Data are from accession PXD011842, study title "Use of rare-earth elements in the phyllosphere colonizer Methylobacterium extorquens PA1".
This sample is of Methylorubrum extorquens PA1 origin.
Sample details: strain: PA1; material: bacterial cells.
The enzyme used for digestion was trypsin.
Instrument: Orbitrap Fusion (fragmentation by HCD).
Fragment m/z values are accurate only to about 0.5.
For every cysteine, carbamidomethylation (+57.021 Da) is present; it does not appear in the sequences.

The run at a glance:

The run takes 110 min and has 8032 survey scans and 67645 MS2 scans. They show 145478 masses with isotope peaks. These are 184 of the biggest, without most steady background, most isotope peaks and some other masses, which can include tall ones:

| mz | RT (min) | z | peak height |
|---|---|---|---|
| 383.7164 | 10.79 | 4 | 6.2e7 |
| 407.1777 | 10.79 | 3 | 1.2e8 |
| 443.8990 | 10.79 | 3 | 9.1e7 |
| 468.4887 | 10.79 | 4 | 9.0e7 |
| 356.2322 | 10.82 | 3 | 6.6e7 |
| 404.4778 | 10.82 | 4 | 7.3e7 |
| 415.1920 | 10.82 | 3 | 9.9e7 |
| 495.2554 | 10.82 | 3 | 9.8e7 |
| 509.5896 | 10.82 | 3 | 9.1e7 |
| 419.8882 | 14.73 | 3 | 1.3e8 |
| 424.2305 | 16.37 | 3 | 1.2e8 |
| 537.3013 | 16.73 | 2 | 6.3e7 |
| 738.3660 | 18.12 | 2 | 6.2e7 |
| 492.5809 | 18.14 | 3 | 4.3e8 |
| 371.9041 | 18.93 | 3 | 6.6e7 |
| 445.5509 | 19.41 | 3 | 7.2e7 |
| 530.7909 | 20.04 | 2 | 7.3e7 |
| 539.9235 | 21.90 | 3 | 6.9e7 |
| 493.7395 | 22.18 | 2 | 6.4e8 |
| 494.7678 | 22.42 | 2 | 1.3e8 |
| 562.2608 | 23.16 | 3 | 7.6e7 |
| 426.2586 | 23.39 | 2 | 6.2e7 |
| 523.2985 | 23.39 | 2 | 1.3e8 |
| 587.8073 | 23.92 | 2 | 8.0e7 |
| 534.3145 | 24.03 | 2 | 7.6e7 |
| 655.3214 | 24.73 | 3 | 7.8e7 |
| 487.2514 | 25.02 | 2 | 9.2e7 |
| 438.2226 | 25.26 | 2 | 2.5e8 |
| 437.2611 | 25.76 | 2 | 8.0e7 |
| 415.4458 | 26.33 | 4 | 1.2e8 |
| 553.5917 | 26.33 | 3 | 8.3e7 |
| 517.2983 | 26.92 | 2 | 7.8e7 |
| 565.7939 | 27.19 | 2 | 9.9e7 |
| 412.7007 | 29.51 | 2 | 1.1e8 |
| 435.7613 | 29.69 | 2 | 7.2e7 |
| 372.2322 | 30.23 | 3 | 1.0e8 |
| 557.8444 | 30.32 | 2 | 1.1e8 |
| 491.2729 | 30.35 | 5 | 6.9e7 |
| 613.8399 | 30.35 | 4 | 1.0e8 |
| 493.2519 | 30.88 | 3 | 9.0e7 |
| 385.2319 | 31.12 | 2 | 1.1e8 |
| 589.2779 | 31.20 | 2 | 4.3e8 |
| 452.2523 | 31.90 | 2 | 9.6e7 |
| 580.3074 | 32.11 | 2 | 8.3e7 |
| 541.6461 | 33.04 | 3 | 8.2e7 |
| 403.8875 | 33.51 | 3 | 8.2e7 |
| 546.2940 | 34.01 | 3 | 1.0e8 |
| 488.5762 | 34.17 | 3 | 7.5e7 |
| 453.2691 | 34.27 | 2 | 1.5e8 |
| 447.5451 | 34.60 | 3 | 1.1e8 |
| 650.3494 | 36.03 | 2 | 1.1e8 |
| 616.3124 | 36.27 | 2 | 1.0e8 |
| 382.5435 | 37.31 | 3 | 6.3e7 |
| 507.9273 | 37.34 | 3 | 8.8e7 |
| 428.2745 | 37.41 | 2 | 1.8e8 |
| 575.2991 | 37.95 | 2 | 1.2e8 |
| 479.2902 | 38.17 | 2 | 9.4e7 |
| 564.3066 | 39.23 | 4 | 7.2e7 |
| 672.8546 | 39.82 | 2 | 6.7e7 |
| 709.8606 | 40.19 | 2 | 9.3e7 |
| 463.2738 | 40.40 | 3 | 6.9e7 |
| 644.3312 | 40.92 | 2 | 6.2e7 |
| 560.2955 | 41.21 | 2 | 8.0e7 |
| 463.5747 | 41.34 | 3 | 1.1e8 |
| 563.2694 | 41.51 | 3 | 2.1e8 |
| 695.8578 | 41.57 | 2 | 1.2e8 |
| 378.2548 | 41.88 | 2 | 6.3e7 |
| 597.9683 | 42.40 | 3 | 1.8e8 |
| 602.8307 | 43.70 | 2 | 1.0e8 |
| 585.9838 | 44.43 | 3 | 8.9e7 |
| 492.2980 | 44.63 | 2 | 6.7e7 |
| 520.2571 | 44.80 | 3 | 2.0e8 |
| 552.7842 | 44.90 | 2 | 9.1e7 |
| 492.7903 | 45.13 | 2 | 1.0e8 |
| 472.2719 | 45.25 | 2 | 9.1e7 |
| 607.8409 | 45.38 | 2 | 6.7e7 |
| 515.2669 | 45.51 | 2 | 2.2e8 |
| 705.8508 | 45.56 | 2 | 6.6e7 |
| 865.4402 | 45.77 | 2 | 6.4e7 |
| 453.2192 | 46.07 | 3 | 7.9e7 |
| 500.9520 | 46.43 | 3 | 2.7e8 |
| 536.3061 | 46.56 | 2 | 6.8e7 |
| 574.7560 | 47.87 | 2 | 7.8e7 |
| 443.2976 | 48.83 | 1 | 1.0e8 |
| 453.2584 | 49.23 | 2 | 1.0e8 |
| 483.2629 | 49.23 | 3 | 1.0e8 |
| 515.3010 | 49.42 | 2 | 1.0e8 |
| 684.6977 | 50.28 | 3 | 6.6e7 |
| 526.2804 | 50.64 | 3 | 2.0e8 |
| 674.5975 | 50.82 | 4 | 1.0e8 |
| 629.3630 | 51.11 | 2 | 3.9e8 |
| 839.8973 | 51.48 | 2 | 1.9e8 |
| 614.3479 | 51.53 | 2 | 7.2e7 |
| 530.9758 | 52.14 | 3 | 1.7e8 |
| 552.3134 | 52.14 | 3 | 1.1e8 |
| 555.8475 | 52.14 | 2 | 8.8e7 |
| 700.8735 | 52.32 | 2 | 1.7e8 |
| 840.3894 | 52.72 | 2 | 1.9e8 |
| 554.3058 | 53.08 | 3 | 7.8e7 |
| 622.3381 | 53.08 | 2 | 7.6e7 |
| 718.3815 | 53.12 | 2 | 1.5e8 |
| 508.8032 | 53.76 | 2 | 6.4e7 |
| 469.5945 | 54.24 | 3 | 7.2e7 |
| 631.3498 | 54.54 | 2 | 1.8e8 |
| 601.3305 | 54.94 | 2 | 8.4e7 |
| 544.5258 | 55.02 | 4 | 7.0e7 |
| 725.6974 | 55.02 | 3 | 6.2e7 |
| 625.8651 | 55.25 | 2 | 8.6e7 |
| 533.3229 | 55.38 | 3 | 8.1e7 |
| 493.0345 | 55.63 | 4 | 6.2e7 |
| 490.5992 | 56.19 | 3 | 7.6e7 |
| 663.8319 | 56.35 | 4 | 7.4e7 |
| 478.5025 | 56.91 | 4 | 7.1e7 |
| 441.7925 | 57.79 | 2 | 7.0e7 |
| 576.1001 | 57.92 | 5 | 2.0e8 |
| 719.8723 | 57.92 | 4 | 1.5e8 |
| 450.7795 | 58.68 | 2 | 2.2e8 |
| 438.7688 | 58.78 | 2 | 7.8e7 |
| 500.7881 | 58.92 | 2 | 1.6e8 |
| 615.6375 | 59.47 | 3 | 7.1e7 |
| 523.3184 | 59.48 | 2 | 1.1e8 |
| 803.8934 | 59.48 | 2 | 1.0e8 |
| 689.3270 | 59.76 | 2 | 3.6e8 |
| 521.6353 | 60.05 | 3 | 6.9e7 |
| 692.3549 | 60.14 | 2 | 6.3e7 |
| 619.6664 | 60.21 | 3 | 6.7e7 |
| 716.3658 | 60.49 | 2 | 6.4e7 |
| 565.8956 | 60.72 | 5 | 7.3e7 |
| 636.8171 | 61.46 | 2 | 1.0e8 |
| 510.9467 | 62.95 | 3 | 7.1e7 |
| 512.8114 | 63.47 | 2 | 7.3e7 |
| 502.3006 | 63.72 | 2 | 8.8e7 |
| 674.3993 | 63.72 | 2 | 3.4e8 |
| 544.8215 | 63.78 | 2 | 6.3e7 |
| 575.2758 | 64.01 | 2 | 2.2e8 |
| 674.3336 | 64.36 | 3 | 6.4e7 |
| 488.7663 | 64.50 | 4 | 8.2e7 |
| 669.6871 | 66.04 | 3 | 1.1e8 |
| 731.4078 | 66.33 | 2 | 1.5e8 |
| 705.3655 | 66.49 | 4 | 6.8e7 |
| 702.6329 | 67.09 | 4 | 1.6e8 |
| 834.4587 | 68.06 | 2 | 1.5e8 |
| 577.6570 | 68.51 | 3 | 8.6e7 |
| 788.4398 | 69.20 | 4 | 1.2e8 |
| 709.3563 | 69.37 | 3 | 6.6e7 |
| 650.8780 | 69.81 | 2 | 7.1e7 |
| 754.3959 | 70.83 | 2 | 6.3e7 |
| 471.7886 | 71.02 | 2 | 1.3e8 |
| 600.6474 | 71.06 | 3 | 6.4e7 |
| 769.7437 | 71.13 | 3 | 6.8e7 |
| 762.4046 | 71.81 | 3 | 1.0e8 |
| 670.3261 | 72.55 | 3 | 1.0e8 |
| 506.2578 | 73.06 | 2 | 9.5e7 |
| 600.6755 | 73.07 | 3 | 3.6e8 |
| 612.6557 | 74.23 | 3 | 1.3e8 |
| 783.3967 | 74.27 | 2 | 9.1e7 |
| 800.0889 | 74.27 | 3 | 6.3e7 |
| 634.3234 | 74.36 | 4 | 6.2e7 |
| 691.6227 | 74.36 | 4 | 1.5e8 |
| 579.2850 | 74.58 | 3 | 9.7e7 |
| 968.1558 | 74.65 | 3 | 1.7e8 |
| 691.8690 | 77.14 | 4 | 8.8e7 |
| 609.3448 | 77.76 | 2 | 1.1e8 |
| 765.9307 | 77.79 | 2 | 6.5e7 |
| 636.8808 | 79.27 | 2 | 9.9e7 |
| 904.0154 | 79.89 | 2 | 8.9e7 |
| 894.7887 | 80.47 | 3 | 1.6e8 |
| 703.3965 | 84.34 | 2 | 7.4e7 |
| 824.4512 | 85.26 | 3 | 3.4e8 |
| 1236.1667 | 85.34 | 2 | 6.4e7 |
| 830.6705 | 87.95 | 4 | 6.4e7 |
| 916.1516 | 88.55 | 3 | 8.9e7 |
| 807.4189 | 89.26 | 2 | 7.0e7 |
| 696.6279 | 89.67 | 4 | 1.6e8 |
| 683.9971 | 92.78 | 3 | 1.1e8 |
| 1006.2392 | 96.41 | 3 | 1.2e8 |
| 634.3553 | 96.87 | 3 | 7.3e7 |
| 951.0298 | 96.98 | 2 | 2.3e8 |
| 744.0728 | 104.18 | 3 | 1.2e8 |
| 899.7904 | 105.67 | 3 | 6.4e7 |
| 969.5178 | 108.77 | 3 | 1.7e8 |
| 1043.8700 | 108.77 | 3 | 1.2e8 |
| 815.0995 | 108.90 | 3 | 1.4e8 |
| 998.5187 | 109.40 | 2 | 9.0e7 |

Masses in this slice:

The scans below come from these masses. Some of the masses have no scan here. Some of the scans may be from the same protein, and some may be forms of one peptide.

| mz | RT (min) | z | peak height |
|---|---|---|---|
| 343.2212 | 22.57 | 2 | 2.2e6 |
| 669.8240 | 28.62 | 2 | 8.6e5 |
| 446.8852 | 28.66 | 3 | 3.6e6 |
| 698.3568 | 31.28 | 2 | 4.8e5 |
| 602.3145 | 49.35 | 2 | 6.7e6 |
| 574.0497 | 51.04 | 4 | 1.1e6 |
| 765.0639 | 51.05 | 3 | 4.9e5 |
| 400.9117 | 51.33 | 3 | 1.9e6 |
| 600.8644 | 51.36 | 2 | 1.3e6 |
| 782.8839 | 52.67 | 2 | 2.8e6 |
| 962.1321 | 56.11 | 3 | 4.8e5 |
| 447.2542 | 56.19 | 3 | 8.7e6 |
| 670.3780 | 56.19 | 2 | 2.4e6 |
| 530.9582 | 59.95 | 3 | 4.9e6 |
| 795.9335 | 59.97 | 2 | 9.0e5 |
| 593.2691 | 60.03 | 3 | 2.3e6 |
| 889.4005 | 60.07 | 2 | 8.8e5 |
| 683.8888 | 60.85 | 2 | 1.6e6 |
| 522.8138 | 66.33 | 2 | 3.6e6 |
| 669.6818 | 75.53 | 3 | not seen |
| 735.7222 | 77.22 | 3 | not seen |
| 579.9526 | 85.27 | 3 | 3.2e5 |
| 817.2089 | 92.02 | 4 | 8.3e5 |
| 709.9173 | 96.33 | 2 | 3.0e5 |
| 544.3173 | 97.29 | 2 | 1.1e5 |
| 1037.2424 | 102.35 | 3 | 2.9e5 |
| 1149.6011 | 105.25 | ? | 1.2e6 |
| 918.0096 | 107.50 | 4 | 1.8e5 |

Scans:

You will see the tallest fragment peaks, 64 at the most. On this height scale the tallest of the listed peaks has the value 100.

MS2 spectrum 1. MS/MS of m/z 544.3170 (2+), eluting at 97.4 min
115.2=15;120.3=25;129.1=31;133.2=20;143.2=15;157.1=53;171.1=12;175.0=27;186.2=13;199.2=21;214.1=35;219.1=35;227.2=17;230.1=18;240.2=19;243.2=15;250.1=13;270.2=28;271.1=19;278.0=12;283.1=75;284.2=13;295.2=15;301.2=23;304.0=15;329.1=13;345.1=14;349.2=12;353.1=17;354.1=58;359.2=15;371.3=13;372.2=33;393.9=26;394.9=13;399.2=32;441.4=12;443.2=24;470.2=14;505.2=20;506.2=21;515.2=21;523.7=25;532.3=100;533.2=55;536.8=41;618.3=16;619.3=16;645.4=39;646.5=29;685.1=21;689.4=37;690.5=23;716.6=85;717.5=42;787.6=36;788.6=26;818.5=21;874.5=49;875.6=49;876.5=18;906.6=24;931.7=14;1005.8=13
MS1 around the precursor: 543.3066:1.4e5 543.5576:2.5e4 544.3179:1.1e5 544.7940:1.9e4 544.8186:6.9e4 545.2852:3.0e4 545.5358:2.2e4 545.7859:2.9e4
Rank 1: (carb)-AVSAALPFIR
Assignment confidence: strong, 90%
Protein: UspA domain protein (Mchl_1555, B7KSR8, Methylorubrum extorquens)
Matched peaks:
y1 175.0
y4 532.3
y5 645.4
y6 716.6
y7 787.6
y8 874.5
b1 115.2
b2 214.1
b3 301.2
b4 372.2
b5 443.2
y1-H2O 157.1
y2-H2O 270.2
b3-H2O 283.1
a2 186.2
y6 isotope 717.5

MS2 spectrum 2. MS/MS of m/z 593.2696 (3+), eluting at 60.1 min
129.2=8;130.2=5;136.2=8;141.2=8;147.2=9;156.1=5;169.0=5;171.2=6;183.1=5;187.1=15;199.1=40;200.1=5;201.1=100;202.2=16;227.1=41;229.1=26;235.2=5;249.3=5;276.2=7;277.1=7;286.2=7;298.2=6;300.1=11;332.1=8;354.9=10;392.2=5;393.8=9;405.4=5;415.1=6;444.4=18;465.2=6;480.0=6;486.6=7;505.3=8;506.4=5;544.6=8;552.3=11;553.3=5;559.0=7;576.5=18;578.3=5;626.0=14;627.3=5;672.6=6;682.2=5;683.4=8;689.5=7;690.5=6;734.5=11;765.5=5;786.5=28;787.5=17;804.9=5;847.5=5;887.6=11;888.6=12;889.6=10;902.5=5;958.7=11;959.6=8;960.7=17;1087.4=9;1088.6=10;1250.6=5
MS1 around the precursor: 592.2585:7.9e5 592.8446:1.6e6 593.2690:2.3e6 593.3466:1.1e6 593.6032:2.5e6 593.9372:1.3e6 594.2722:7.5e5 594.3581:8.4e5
Rank 1: DIGEIYDADPHFEEK
Assignment confidence: very strong, 99%
Protein: UspA domain protein (Mchl_1555, B7KSR8, Methylorubrum extorquens)
Matched peaks:
y1 147.2
y2 276.2
y3 405.4
y4 552.3
y5 689.5
y6 786.5
y6^2+ 393.8
y9 1087.4
y9^2+ 544.6
y10 1250.6
y10^2+ 626.0
b2 229.1
b3 286.2
b4 415.1
y1-H2O 129.2
a2 201.1
immonium Y 136.2
y6 isotope 787.5

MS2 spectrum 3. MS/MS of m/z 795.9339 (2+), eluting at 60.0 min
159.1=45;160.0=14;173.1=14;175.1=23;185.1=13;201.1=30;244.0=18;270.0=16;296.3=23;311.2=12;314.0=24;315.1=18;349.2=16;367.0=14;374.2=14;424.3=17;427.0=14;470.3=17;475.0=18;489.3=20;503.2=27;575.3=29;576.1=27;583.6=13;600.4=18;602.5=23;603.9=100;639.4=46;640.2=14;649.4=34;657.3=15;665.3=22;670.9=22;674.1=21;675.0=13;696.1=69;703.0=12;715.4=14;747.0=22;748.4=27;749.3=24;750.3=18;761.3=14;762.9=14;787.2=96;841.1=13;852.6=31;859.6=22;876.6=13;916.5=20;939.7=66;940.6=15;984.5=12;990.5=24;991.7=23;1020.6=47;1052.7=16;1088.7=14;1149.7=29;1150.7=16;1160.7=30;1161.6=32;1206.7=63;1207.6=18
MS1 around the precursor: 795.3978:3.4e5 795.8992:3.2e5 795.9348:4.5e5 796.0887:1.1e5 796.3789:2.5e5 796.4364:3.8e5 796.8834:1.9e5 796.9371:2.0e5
Rank 1: EALAGPISHLVEQAR
Assignment confidence: very strong, 99%
Protein: UspA domain protein (Mchl_1555, B7KSR8, Methylorubrum extorquens)
Matched peaks:
y1 175.1
y3 374.2
y4 503.2
y5 602.5
y6 715.4
y7 852.6
y7^2+ 427.0
y8 939.7
y8^2+ 470.3
y9 1052.7
y10 1149.7
y11 1206.7
y11^2+ 603.9
y12^2+ 639.4
y13^2+ 696.1
b2 201.1
b3 314.0
b9 876.6
b11 1088.7
b3-H2O 296.3
b5-H2O 424.3
a2 173.1
precursor-H2O^2+ 787.2
y8 isotope 940.6
y10 isotope 1150.7
y11 isotope 1207.6

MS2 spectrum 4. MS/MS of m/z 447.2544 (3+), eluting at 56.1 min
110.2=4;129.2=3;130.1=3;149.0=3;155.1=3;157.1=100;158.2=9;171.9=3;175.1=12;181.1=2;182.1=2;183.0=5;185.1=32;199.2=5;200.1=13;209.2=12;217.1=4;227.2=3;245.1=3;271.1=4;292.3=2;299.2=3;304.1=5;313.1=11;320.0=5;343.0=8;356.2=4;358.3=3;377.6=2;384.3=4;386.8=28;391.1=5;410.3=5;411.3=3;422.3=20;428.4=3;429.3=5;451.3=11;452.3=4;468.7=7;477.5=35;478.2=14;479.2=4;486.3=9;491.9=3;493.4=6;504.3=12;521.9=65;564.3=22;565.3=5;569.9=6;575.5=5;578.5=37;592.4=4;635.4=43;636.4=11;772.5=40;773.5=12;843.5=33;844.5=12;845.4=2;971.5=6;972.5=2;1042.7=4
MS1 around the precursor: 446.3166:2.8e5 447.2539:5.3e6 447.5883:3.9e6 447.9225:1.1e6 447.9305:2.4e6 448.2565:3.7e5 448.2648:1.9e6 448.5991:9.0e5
Rank 1: ALLAQAHALFER
Assignment confidence: very strong, 99%
Protein: UspA domain protein (Mchl_1555, B7KSR8, Methylorubrum extorquens)
Matched peaks:
y1 175.1
y2 304.1
y3 451.3
y4 564.3
y5 635.4
y6 772.5
y6^2+ 386.8
y7 843.5
y7^2+ 422.3
y8 971.5
y8^2+ 486.3
y9 1042.7
y9^2+ 521.9
y10^2+ 578.5
b2 185.1
y8-H2O^2+ 477.5
y1-H2O or a2 157.1
immonium H 110.2
y3 isotope 452.3
y4 isotope 565.3
y5 isotope 636.4
y6 isotope 773.5
y7 isotope 844.5
y8 isotope 972.5

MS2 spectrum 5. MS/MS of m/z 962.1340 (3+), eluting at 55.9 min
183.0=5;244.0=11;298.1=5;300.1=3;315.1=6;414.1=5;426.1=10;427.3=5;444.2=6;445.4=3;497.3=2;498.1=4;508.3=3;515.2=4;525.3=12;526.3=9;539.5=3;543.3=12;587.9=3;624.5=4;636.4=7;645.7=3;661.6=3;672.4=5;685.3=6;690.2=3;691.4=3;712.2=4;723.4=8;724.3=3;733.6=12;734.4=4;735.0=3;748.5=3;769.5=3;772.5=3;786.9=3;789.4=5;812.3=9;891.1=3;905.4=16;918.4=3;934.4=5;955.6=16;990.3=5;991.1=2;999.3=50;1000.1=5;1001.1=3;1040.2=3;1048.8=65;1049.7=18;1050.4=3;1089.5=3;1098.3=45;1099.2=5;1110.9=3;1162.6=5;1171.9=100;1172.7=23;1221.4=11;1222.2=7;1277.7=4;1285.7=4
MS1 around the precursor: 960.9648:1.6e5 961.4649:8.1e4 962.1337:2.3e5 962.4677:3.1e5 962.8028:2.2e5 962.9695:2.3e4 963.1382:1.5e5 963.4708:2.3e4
Rank 1: EADQVFVVSTGEGARNEGAEDVAGHLAR
Assignment confidence: strong, 90%
Protein: UspA domain protein (Mchl_1555, B7KSR8, Methylorubrum extorquens)
Matched peaks:
y6 624.5
y7 723.4
y16^2+ 812.3
y19^2+ 955.6
y20^2+ 999.3
y21^2+ 1048.8
y22^2+ 1098.3
y23^2+ 1171.9
y24^2+ 1221.4
b4 444.2
b5 543.3
b6 690.2
b7 789.4
b2-H2O 183.0
b3-H2O 298.1
b4-H2O 426.1
b5-H2O 525.3
b6-H2O 672.4
y7 isotope 724.3

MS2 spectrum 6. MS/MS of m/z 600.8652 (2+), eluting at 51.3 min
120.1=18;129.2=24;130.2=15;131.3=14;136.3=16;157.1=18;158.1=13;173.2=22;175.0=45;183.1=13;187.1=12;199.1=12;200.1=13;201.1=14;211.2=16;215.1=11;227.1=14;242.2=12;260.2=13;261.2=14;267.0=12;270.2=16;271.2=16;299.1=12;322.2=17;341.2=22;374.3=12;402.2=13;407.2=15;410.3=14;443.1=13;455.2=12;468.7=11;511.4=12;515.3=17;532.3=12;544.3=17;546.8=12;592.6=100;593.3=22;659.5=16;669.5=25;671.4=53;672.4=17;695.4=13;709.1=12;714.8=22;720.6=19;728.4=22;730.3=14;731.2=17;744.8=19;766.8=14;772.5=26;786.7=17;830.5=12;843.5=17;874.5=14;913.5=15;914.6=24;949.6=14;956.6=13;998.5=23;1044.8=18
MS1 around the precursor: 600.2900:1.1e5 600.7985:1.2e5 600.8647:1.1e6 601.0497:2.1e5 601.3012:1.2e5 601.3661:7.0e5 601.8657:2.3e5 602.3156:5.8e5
Compared with scan 1, the neutral mass is about 113.10 Da heavier. The peaks in common include that scan's y1, y4 and y8.
Rank 1: RAVSAALPFIR
Assignment confidence: very strong, 99%
Protein: UspA domain protein (Mchl_1555, B7KSR8, Methylorubrum extorquens)
Matched peaks:
y1 175.0
y4 532.3
y8 874.5
y10 1044.8
b7 669.5
b9 913.5
y1-H2O 157.1
y4-NH3 515.3
y9-NH3 956.6
b2-NH3 211.2
a1 129.2
a2 200.1
a3 299.1
immonium F 120.1

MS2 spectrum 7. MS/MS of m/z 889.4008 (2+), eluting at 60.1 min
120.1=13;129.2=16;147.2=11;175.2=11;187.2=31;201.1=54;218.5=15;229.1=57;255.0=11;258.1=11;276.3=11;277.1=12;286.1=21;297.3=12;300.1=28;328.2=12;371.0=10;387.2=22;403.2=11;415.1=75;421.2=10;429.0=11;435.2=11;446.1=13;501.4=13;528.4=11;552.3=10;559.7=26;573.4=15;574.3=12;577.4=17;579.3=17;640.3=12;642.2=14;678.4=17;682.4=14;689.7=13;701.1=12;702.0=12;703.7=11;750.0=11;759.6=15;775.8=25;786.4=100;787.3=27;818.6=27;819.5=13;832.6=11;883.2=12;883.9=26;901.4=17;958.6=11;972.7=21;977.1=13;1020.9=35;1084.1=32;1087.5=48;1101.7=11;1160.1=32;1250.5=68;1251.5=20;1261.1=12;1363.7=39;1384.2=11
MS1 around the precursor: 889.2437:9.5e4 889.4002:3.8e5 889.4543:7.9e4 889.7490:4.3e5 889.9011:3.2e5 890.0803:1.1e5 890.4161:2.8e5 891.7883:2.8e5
The same neutral mass as scan 2, at another charge and at about the same time. Recurring here: scan 2's b3, b4, y1, y2, y4, y6, y9 and y10.
Rank 1: DIGEIYDADPHFEEK
Assignment confidence: very strong, 99%
Protein: UspA domain protein (Mchl_1555, B7KSR8, Methylorubrum extorquens)
Matched peaks:
y1 147.2
y2 276.3
y4 552.3
y6 786.4
y7 901.4
y9 1087.5
y10 1250.5
y11 1363.7
y11^2+ 682.4
b2 229.1
b3 286.1
b4 415.1
b5 528.4
y1-H2O 129.2
a2 201.1
a3 or y2-H2O 258.1
a4 or y3-H2O 387.2
immonium F 120.1
y6 isotope 787.3
y10 isotope 1251.5

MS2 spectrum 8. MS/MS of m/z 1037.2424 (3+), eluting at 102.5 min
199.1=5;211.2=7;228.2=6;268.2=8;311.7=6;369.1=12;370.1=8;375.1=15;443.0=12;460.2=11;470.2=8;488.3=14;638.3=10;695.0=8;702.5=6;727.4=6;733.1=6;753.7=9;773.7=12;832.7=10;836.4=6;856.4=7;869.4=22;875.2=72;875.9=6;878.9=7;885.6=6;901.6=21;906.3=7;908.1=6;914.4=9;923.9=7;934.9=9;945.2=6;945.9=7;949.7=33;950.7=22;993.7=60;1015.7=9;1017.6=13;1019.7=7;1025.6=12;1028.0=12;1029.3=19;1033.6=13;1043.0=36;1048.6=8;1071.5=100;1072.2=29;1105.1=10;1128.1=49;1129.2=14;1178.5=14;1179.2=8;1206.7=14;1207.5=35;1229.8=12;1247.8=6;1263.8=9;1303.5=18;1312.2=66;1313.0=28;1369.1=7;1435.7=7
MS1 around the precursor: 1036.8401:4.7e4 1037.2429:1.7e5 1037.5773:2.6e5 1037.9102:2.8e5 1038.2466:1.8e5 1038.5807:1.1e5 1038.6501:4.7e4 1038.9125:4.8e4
Rank 1: GSDDIPLGTLGVSPGPVLMEAARPVLVVPPR
Assignment confidence: strong, 90%
Protein: UspA domain protein (Mchl_1555, B7KSR8, Methylorubrum extorquens)
Matched peaks:
y3 369.1
y18^2+ 949.7
y20^2+ 1043.0
y21^2+ 1071.5
y22^2+ 1128.1
y23^2+ 1178.5
y26^2+ 1312.2
y26^3+ 875.2
b4 375.1
b5 488.3
b9 856.4
y9-NH3 1015.7
y20-H2O^2+ 1033.6
b5-H2O 470.2
a5 460.2
a8 727.4
y24^2+ or b25-H2O^2+ 1206.7

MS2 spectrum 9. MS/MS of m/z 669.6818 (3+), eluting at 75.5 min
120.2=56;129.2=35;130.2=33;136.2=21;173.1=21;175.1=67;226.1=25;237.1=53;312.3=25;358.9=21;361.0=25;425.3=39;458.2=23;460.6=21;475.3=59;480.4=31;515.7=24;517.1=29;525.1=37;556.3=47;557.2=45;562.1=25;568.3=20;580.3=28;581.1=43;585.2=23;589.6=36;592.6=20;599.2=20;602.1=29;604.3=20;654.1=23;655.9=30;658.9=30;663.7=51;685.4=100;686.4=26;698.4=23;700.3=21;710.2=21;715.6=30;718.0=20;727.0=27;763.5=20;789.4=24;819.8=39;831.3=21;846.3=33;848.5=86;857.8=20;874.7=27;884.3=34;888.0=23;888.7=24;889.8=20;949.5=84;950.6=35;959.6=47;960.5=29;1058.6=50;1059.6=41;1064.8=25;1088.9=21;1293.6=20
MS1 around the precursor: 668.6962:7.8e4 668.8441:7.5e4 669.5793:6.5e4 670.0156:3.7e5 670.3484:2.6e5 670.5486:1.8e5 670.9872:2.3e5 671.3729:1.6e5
Rank 1: LREWLFGGVTYEMLHR
Assignment confidence: very strong, 99%
Protein: UspA domain protein (Mchl_1555, B7KSR8, Methylorubrum extorquens)
Matched peaks:
y1 175.1
y2 312.3
y3 425.3
y4 556.3
y5 685.4
y7 949.5
y8^2+ 525.1
b4 585.2
b5 698.4
b8 959.6
b8^2+ 480.4
b9 1058.6
b4-NH3 568.3
y7^2+ or y12^3+ 475.3
b10^2+ or y14^3+ 580.3
y6 or b14^2+ 848.5
precursor-H2O^3+ 663.7
immonium F 120.2
immonium Y 136.2
y5 isotope 686.4
y7 isotope 950.6
b8 isotope 960.5
b9 isotope 1059.6

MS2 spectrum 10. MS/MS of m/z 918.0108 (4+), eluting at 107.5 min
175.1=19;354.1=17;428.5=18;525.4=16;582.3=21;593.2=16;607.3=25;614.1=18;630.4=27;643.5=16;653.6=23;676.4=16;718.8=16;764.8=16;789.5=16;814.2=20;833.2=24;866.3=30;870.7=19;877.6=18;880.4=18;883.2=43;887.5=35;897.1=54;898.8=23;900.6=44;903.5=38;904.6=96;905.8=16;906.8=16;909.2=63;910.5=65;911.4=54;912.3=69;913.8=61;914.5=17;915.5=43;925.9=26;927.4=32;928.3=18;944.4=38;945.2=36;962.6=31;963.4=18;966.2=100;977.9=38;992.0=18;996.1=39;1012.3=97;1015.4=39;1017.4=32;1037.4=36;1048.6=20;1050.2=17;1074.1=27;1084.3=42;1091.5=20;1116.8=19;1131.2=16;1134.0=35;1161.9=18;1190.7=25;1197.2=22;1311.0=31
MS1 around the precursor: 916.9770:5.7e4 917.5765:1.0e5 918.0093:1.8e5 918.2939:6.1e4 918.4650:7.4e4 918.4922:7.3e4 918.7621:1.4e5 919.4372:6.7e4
Rank 1: IGGAGIGVLVGGPIGALVGSVAGHFLVDREGAPFGPTPR at M+1
Assignment confidence: strong, 85%
Protein: DnaJ-like protein (TK0001_5254, A0A2N9AX05, Methylorubrum extorquens)
Matched peaks:
y1 175.1
y16^2+ 898.8
y18^2+ 962.6
y19^2+ 1012.3
y21^2+ 1084.3
y22^2+ 1134.0
y26^2+ 1311.0
y30^3+ 977.9
y31^3+ 1015.4
b13 1048.6
b14 1161.9
b8-H2O 607.3

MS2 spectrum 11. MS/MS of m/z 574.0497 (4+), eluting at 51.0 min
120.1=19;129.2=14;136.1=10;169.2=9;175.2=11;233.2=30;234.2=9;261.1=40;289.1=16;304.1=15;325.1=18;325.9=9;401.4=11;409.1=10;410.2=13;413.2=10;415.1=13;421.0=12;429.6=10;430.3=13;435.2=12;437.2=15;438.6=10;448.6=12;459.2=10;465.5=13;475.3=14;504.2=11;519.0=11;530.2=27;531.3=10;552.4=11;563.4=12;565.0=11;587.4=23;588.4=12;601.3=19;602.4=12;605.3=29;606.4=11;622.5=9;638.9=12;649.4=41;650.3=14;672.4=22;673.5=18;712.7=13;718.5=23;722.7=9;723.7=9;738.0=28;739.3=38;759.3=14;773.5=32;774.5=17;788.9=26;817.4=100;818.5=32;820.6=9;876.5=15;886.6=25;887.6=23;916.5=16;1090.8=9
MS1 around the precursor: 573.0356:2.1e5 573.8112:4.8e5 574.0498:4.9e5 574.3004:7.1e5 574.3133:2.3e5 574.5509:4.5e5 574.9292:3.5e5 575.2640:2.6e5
Rank 1: RFEATLTGAAACKVPAPDYVR
Assignment confidence: very strong, 99%
Protein: UspA domain protein (Mchl_1555, B7KSR8, Methylorubrum extorquens)
Matched peaks:
y1 175.2
y3 437.2
y4 552.4
y5 649.4
y7 817.4
y8 916.5
y14^2+ 738.0
b4 504.2
b5 605.3
b6 718.5
b8 876.5
b14^2+ 739.3
immonium F 120.1
immonium Y 136.1
b5 isotope 606.4
y5 isotope 650.3
y7 isotope 818.5

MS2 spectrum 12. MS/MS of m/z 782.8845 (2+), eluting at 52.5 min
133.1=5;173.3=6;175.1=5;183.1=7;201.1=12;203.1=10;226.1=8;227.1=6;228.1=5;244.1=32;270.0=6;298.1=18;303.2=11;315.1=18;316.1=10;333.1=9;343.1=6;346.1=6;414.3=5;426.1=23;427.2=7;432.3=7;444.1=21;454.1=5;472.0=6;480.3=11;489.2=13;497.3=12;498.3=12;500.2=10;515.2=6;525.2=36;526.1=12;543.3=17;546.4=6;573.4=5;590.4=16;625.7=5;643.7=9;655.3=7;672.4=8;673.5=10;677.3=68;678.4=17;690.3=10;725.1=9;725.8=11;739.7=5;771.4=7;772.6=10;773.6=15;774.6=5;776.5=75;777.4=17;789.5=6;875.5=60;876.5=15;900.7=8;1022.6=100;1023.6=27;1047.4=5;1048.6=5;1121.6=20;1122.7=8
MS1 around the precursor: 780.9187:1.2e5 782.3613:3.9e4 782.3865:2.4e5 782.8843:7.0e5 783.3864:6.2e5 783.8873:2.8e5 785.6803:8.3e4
Relative to scan 5, this peptide measures about 1319.63 Da lighter. Shared peaks include scan 5's b4, b5, b6 and b7.
Rank 1: EADQVFVVSTGEGAR
Assignment confidence: very strong, 99%
Protein: UspA domain protein (Mchl_1555, B7KSR8, Methylorubrum extorquens)
Matched peaks:
y1 175.1
y3 303.2
y4 432.3
y5 489.2
y6 590.4
y7 677.3
y8 776.5
y9 875.5
y10 1022.6
y11 1121.6
b2 201.1
b3 316.1
b4 444.1
b5 543.3
b6 690.3
b7 789.5
y4-H2O 414.3
y6-NH3 573.4
b2-H2O 183.1
b3-H2O 298.1
b4-H2O 426.1
b5-H2O 525.2
b6-H2O 672.4
b7-H2O 771.4
a5 515.2
a10 1048.6
b5-H2O isotope 526.1
y7 isotope 678.4
y8 isotope 777.4
y9 isotope 876.5
y10 isotope 1023.6
y11 isotope 1122.7

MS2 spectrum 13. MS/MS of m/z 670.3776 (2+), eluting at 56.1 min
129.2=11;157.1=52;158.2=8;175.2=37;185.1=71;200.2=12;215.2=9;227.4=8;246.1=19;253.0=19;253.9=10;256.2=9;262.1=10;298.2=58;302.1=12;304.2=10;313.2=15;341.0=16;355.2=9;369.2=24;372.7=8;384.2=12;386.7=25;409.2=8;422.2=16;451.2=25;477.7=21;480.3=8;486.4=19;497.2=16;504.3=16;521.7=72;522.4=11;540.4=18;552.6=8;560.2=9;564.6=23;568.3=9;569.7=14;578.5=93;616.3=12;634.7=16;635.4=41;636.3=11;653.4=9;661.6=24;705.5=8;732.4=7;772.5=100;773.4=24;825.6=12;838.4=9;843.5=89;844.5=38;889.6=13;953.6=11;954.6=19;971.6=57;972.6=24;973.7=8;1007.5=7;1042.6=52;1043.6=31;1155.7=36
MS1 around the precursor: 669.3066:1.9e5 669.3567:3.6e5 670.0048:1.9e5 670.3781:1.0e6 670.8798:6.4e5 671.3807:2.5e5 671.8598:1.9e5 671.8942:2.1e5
The same neutral mass as scan 4, in a different charge state and at about the same time. Shared peaks include that scan's y6^2+, y7, y7^2+, y8, y8^2+, y9, y9^2+ and y10^2+.
Rank 1: ALLAQAHALFER
Assignment confidence: very strong, 99%
Protein: UspA domain protein (Mchl_1555, B7KSR8, Methylorubrum extorquens)
Matched peaks:
y1 175.2
y2 304.2
y3 451.2
y4 564.6
y5 635.4
y6 772.5
y6^2+ 386.7
y7 843.5
y7^2+ 422.2
y8 971.6
y8^2+ 486.4
y9 1042.6
y9^2+ 521.7
y10 1155.7
y10^2+ 578.5
b2 185.1
b3 298.2
b4 369.2
b5 497.2
b6 568.3
b7 705.5
b9 889.6
y7-H2O 825.6
y8-H2O 953.6
y8-NH3 954.6
b5-NH3 480.3
a2 157.1
precursor-H2O^2+ 661.6
y5 isotope 636.3
y6 isotope 773.4
y7 isotope 844.5
y8 isotope 972.6
y9 isotope 1043.6

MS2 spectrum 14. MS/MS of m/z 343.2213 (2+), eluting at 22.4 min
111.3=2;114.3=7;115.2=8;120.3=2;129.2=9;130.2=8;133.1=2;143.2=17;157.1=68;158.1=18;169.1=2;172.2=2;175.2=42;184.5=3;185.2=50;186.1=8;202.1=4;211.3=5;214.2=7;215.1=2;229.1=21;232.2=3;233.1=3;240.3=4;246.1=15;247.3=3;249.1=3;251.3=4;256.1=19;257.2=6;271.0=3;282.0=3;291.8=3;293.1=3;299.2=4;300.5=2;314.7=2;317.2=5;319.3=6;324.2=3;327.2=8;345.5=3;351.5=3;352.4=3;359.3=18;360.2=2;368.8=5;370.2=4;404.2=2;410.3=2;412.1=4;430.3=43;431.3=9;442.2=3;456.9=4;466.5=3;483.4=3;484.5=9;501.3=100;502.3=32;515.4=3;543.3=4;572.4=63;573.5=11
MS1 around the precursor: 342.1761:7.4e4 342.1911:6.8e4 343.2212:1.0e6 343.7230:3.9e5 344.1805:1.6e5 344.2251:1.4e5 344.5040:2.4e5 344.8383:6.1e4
Rank 1: LAAALAR
Assignment confidence: weak, 60%
Alternatives: LAAAIAR [very weak, 25%]; AIAALAR [very weak, 5%]
Protein: UspA domain protein (Mchl_1555, B7KSR8, Methylorubrum extorquens)
Matched peaks, taking the likeliest candidate:
y1 175.2
y2 246.1
y3 359.3
y4 430.3
y5 501.3
y6 572.4
b2 185.2
b3 256.1
b4 327.2
y2-NH3 229.1
a2 or y1-H2O 157.1
y3 isotope 360.2
y4 isotope 431.3
y5 isotope 502.3
y6 isotope 573.5

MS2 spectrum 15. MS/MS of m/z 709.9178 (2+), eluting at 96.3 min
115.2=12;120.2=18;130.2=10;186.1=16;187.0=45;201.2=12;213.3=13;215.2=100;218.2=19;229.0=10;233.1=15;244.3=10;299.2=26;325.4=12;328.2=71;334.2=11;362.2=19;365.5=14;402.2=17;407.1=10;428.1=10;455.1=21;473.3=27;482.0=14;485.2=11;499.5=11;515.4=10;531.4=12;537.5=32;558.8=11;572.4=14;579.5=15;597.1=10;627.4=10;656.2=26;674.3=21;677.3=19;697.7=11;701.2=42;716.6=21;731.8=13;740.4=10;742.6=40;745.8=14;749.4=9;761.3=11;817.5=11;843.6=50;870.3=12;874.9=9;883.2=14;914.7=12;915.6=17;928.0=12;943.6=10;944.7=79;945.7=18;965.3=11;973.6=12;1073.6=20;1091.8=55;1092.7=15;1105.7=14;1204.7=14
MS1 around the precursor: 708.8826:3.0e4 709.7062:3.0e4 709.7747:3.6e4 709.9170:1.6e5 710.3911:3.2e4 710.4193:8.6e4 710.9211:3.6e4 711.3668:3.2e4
Rank 1: DVLFTTGLVALAAK
Assignment confidence: very strong, 99%
Protein: DnaJ-like protein (TK0001_5254, A0A2N9AX05, Methylorubrum extorquens)
Matched peaks:
y2 218.2
y4 402.2
y5 473.3
y6 572.4
y8 742.6
y9 843.6
y10 944.7
y11 1091.8
y12 1204.7
b2 215.2
b3 328.2
b6 677.3
y1-NH3 130.2
y2-NH3 201.2
y11-H2O^2+ 537.5
a2 187.0
precursor-H2O^2+ 701.2
immonium F 120.2
y10 isotope 945.7
y11 isotope 1092.7

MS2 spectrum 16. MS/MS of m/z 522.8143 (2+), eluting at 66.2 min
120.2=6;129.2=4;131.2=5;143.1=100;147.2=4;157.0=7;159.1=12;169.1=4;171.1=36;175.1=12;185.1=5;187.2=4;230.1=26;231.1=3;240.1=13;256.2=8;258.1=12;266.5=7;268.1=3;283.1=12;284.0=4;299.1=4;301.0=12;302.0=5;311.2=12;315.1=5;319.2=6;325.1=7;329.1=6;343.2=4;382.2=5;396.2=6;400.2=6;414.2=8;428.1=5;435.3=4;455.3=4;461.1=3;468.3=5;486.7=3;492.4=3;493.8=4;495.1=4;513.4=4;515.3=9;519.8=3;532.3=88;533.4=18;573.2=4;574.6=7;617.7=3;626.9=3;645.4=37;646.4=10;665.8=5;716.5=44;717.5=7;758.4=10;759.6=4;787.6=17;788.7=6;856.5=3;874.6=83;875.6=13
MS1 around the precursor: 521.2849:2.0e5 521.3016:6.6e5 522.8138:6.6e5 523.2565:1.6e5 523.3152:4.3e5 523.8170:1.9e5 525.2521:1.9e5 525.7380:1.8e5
Relative to scan 1, the neutral mass is about 43.01 Da lighter. Shared peaks include scan 1's y1, y4, y5, y6, y7 and y8. Shifted by that mass: scan 1's b2 to 171.1, b3 to 258.1, b5 to 400.2.
Rank 1: AVSAALPFIR
Assignment confidence: very strong, 99%
Protein: UspA domain protein (Mchl_1555, B7KSR8, Methylorubrum extorquens)
Matched peaks:
y1 175.1
y3 435.3
y4 532.3
y5 645.4
y6 716.5
y7 787.6
y8 874.6
b2 171.1
b3 258.1
b5 400.2
b6 513.4
y4-NH3 515.3
y8-H2O 856.5
b3-H2O 240.1
b4-H2O 311.2
b5-H2O 382.2
a2 143.1
a3 230.1
immonium F 120.2
y4 isotope 533.4
y5 isotope 646.4
y6 isotope 717.5
y7 isotope 788.7
y8 isotope 875.6

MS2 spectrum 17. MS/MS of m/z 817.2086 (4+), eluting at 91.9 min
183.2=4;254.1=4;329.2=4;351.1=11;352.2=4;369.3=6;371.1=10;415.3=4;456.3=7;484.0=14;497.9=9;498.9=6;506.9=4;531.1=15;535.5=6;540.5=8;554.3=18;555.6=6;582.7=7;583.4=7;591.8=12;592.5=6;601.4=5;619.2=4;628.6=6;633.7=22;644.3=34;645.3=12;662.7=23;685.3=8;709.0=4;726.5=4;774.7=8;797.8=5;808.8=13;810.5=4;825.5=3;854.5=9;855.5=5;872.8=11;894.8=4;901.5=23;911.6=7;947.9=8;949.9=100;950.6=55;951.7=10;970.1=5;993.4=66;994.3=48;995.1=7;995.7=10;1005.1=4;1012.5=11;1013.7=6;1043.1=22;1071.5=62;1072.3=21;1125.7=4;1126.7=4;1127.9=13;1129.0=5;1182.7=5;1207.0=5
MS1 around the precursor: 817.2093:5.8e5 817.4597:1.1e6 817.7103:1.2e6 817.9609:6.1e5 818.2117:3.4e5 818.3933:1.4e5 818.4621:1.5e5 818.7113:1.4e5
Compared with scan 8, this peptide measures about 156.10 Da heavier. Recurring here: scan 8's y3, y18^2+, y20^2+, y21^2+ and y22^2+. Shifted by that mass: scan 8's b4 to 531.1 (b5 here), b5 to 644.3 (b6 here), b9 to 1012.5 (b10 here).
Rank 1: RGSDDIPLGTLGVSPGPVLMEAARPVLVVPPR
Assignment confidence: very strong, 99%
Protein: UspA domain protein (Mchl_1555, B7KSR8, Methylorubrum extorquens)
Matched peaks:
y3 369.3
y14^2+ 774.7
y16^2+ 872.8
y17^2+ 901.5
y18^2+ 949.9
y18^3+ 633.7
y19^2+ 993.4
y19^3+ 662.7
y20^2+ 1043.1
y21^2+ 1071.5
y22^2+ 1127.9
y24^2+ 1207.0
b5 531.1
b6 644.3
b7^2+ 371.1
b8 854.5
b9 911.6
b9^2+ 456.3
b10 1012.5
b10^2+ 506.9
b11 1125.7
b12 1182.7
b12^2+ 591.8
b17^2+ 810.5
y2-H2O 254.1
b6 isotope 645.3
b8 isotope 855.5

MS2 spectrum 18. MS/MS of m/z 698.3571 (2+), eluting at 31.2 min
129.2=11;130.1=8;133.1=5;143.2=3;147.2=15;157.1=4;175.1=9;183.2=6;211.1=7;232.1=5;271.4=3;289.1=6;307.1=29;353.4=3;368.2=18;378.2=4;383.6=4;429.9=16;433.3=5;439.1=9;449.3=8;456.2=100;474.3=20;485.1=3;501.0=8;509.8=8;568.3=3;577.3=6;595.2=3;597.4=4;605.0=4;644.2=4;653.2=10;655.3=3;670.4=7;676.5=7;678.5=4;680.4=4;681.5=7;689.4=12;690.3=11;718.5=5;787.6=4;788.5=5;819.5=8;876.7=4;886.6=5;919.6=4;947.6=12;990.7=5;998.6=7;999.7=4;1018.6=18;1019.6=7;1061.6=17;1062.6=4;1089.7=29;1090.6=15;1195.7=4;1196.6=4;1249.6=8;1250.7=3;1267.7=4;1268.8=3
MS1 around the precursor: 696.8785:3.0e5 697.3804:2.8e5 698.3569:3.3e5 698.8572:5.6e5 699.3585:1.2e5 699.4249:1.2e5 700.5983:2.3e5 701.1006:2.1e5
Rank 1: RFEATLTGAAACK
Assignment confidence: very strong, 99%
Protein: UspA domain protein (Mchl_1555, B7KSR8, Methylorubrum extorquens)
Matched peaks:
y1 147.2
y2 307.1
y3 378.2
y4 449.3
y7 678.5
b3 433.3
b6 718.5
b7 819.5
b8 876.7
b8^2+ 439.1
b9 947.6
b9^2+ 474.3
b10 1018.6
b10^2+ 509.8
b11 1089.7
b12 1249.6
b10-H2O^2+ 501.0
a9 919.6
a10 990.7
a1 or y1-H2O 129.2
precursor-H2O^2+ 689.4
b10 isotope 1019.6
b11 isotope 1090.6
b12 isotope 1250.7

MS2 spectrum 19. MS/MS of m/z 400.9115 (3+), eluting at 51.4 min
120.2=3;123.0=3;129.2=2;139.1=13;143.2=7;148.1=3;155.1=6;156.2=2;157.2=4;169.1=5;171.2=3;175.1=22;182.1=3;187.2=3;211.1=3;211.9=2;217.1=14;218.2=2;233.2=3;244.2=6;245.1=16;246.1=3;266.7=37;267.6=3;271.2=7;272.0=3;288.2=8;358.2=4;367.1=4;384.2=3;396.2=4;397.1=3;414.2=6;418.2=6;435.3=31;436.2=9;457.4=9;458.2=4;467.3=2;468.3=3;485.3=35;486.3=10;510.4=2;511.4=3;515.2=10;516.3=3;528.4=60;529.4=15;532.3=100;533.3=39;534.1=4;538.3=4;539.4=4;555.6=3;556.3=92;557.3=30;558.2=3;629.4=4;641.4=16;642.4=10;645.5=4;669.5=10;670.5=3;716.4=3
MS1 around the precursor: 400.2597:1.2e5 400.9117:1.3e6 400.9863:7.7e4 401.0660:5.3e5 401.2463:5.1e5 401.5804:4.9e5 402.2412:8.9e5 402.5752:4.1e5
Same neutral mass as scan 6, in a different charge state and at about the same time. Recurring here: scan 6's b7, y1 and y4.
Rank 1: RAVSAALPFIR
Assignment confidence: very strong, 99%
Protein: UspA domain protein (Mchl_1555, B7KSR8, Methylorubrum extorquens)
Matched peaks:
y1 175.1
y2 288.2
y3 435.3
y4 532.3
y4^2+ 266.7
y5 645.5
y6 716.4
b4 414.2
b5 485.3
b6 556.3
b7 669.5
b9^2+ 457.4
y1-H2O 157.2
y4-NH3 515.2
b4-H2O 396.2
b5-H2O 467.3
a7 641.4
y3 isotope 436.2
b5 isotope 486.3
y4-NH3 isotope 516.3
y4 isotope 533.3
b6 isotope 557.3
b7 isotope 670.5

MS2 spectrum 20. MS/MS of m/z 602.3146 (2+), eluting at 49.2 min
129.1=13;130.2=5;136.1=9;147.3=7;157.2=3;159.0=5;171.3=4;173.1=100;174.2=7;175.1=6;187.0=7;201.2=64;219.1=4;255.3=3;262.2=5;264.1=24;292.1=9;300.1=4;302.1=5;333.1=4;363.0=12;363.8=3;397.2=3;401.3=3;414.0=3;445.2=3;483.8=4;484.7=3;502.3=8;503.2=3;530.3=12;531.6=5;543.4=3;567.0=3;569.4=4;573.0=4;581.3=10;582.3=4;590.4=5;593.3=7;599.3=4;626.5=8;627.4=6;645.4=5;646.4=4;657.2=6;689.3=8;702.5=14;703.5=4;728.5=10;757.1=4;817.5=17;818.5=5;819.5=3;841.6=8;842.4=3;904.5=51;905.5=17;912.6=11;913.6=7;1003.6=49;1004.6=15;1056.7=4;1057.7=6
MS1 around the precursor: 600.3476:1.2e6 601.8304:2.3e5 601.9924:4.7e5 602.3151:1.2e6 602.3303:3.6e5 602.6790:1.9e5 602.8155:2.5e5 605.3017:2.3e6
Rank 1: TVVSDGDELLR
Assignment confidence: very strong, 99%
Protein: UspA domain protein (Mchl_1555, B7KSR8, Methylorubrum extorquens)
Matched peaks:
y3 401.3
y4 530.3
y5 645.4
y6 702.5
y7 817.5
y8 904.5
y9 1003.6
b2 201.2
b5 502.3
y1-H2O 157.2
a2 173.1
b5 isotope 503.2
y6 isotope 703.5
y7 isotope 818.5
y8 isotope 905.5
y9 isotope 1004.6

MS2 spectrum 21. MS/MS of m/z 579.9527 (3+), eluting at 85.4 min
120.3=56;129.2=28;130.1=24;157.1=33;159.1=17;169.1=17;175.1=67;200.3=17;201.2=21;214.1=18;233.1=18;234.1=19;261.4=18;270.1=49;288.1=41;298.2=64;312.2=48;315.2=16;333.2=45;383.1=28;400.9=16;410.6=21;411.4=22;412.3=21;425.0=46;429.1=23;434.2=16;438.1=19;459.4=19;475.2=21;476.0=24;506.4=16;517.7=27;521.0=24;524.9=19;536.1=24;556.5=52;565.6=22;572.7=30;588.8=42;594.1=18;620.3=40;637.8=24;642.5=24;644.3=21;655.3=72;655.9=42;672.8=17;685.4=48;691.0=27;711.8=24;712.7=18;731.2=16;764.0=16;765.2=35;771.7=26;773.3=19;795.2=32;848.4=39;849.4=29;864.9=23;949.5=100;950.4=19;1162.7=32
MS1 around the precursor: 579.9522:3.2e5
Relative to scan 9, this peptide measures about 269.19 Da lighter. The peaks in common include scan 9's y1, y2, y4, y5, y7 and y8^2+. Shifted by that mass: scan 9's b5 to 429.1 (b3 here).
Rank 1: EWLFGGVTYEMLHR
Assignment confidence: very strong, 99%
Protein: UspA domain protein (Mchl_1555, B7KSR8, Methylorubrum extorquens)
Matched peaks:
y1 175.1
y2 312.2
y4 556.5
y5 685.4
y6 848.4
y6^2+ 425.0
y7 949.5
y8^2+ 524.9
y10 1162.7
y11^2+ 655.3
y12^2+ 711.8
b3 429.1
a2 288.1
y7^2+ or y12^3+ 475.2
immonium F 120.3
immonium W 159.1
y7 isotope 950.4

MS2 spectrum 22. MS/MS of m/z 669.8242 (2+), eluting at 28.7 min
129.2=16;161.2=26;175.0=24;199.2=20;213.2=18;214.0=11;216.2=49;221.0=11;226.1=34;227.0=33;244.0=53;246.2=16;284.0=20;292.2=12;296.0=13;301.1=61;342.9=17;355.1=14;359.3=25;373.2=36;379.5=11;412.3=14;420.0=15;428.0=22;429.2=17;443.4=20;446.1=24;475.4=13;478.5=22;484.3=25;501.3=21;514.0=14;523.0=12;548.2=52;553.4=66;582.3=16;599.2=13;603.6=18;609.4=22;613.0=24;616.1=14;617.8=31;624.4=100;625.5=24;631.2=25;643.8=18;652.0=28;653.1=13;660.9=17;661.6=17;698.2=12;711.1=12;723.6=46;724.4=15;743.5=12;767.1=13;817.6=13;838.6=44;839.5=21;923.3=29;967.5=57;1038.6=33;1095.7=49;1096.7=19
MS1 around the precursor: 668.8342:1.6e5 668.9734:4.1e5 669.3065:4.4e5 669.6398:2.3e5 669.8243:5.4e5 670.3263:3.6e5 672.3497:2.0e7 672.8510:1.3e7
Rank 1: NEGAEDVAGHLAR
Assignment confidence: very strong, 99%
Protein: UspA domain protein (Mchl_1555, B7KSR8, Methylorubrum extorquens)
Matched peaks:
y1 175.0
y2 246.2
y3 359.3
y5 553.4
y6 624.4
y7 723.6
y8 838.6
y8^2+ 420.0
y9 967.5
y10 1038.6
y11 1095.7
y11^2+ 548.2
y12^2+ 613.0
b2 244.0
b3 301.1
b5 501.3
b6 616.1
b2-H2O 226.1
b3-NH3 284.0
b4-NH3 355.1
b6-NH3 599.2
a2 216.2
b5-NH3 or y9^2+ 484.3
precursor-H2O^2+ 660.9
y6 isotope 625.5
y7 isotope 724.4
y8 isotope 839.5
y11 isotope 1096.7

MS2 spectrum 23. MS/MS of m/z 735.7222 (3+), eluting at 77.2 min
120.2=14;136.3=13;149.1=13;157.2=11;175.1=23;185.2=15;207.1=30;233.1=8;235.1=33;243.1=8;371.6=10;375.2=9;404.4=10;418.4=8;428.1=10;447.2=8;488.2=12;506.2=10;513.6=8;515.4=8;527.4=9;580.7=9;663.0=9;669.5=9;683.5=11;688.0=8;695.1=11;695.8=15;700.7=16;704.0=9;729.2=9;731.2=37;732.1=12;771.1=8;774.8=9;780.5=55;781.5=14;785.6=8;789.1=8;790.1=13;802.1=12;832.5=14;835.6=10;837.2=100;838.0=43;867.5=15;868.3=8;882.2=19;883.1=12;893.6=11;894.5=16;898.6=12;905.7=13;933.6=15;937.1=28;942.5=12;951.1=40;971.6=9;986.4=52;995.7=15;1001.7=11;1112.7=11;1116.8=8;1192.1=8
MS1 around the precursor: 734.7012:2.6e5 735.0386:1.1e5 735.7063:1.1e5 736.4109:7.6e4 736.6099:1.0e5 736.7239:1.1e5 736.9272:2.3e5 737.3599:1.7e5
Rank 1: AYANILVSVDLDEAATDRIR
Assignment confidence: strong, 90%
Protein: UspA domain protein (Mchl_1555, B7KSR8, Methylorubrum extorquens)
Matched peaks:
y1 175.1
y14^2+ 780.5
y15^2+ 837.2
y16^2+ 893.6
y18^2+ 986.4
b2 235.1
b8 832.5
y1-H2O 157.2
a2 207.1
y10^2+ or b11^2+ 580.7
y13^2+ or y6 731.2

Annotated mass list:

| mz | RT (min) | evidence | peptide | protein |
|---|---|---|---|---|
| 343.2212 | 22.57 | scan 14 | LAAALAR (I or L uncertain) | UspA domain protein (B7KSR8) |
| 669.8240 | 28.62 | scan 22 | NEGAEDVAGHLAR | UspA domain protein (B7KSR8) |
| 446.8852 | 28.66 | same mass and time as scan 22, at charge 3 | NEGAEDVAGHLAR | UspA domain protein (B7KSR8) |
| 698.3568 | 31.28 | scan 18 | RFEATLTGAAACK | UspA domain protein (B7KSR8) |
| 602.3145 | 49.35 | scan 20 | TVVSDGDELLR | UspA domain protein (B7KSR8) |
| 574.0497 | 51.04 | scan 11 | RFEATLTGAAACKVPAPDYVR | UspA domain protein (B7KSR8) |
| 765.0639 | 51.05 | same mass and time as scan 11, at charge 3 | RFEATLTGAAACKVPAPDYVR | UspA domain protein (B7KSR8) |
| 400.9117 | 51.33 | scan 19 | RAVSAALPFIR | UspA domain protein (B7KSR8) |
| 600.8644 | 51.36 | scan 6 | RAVSAALPFIR | UspA domain protein (B7KSR8) |
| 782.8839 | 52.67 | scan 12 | EADQVFVVSTGEGAR | UspA domain protein (B7KSR8) |
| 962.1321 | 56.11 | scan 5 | EADQVFVVSTGEGARNEGAEDVAGHLAR | UspA domain protein (B7KSR8) |
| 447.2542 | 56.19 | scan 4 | ALLAQAHALFER | UspA domain protein (B7KSR8) |
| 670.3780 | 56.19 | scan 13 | ALLAQAHALFER | UspA domain protein (B7KSR8) |
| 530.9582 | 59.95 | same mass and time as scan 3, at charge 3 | EALAGPISHLVEQAR | UspA domain protein (B7KSR8) |
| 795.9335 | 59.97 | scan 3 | EALAGPISHLVEQAR | UspA domain protein (B7KSR8) |
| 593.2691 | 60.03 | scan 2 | DIGEIYDADPHFEEK | UspA domain protein (B7KSR8) |
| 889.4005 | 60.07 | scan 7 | DIGEIYDADPHFEEK | UspA domain protein (B7KSR8) |
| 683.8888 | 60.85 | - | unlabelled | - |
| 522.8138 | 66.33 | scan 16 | AVSAALPFIR | UspA domain protein (B7KSR8) |
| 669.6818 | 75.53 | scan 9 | LREWLFGGVTYEMLHR | UspA domain protein (B7KSR8) |
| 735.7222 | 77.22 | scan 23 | AYANILVSVDLDEAATDRIR | UspA domain protein (B7KSR8) |
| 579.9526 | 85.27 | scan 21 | EWLFGGVTYEMLHR | UspA domain protein (B7KSR8) |
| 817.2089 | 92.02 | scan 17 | RGSDDIPLGTLGVSPGPVLMEAARPVLVVPPR | UspA domain protein (B7KSR8) |
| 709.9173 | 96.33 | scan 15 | DVLFTTGLVALAAK | DnaJ-like protein (A0A2N9AX05) |
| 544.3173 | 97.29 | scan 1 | (carb)-AVSAALPFIR | UspA domain protein (B7KSR8) |
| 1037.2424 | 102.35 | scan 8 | GSDDIPLGTLGVSPGPVLMEAARPVLVVPPR | UspA domain protein (B7KSR8) |
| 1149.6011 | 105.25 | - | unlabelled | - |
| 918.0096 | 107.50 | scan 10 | IGGAGIGVLVGGPIGALVGSVAGHFLVDREGAPFGPTPR at M+1 | DnaJ-like protein (A0A2N9AX05) |

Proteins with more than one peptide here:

- Scans 1, 2, 3, 4, 5, 6, 7, 8, 9, 11, 12, 13, 14, 16, 17, 18, 19, 20, 21, 22 and 23: 17 peptides of UspA domain protein (Mchl_1555, B7KSR8, Methylorubrum extorquens). These scans cover residues 2-64, 67-78, 90-104, 114-145, 166-204, 216-226 and 246-261 of its 270 residues.
- Scans 10 and 15: 2 peptides of DnaJ-like protein (TK0001_5254, A0A2N9AX05, Methylorubrum extorquens). These scans cover residues 9-61 of its 241 residues.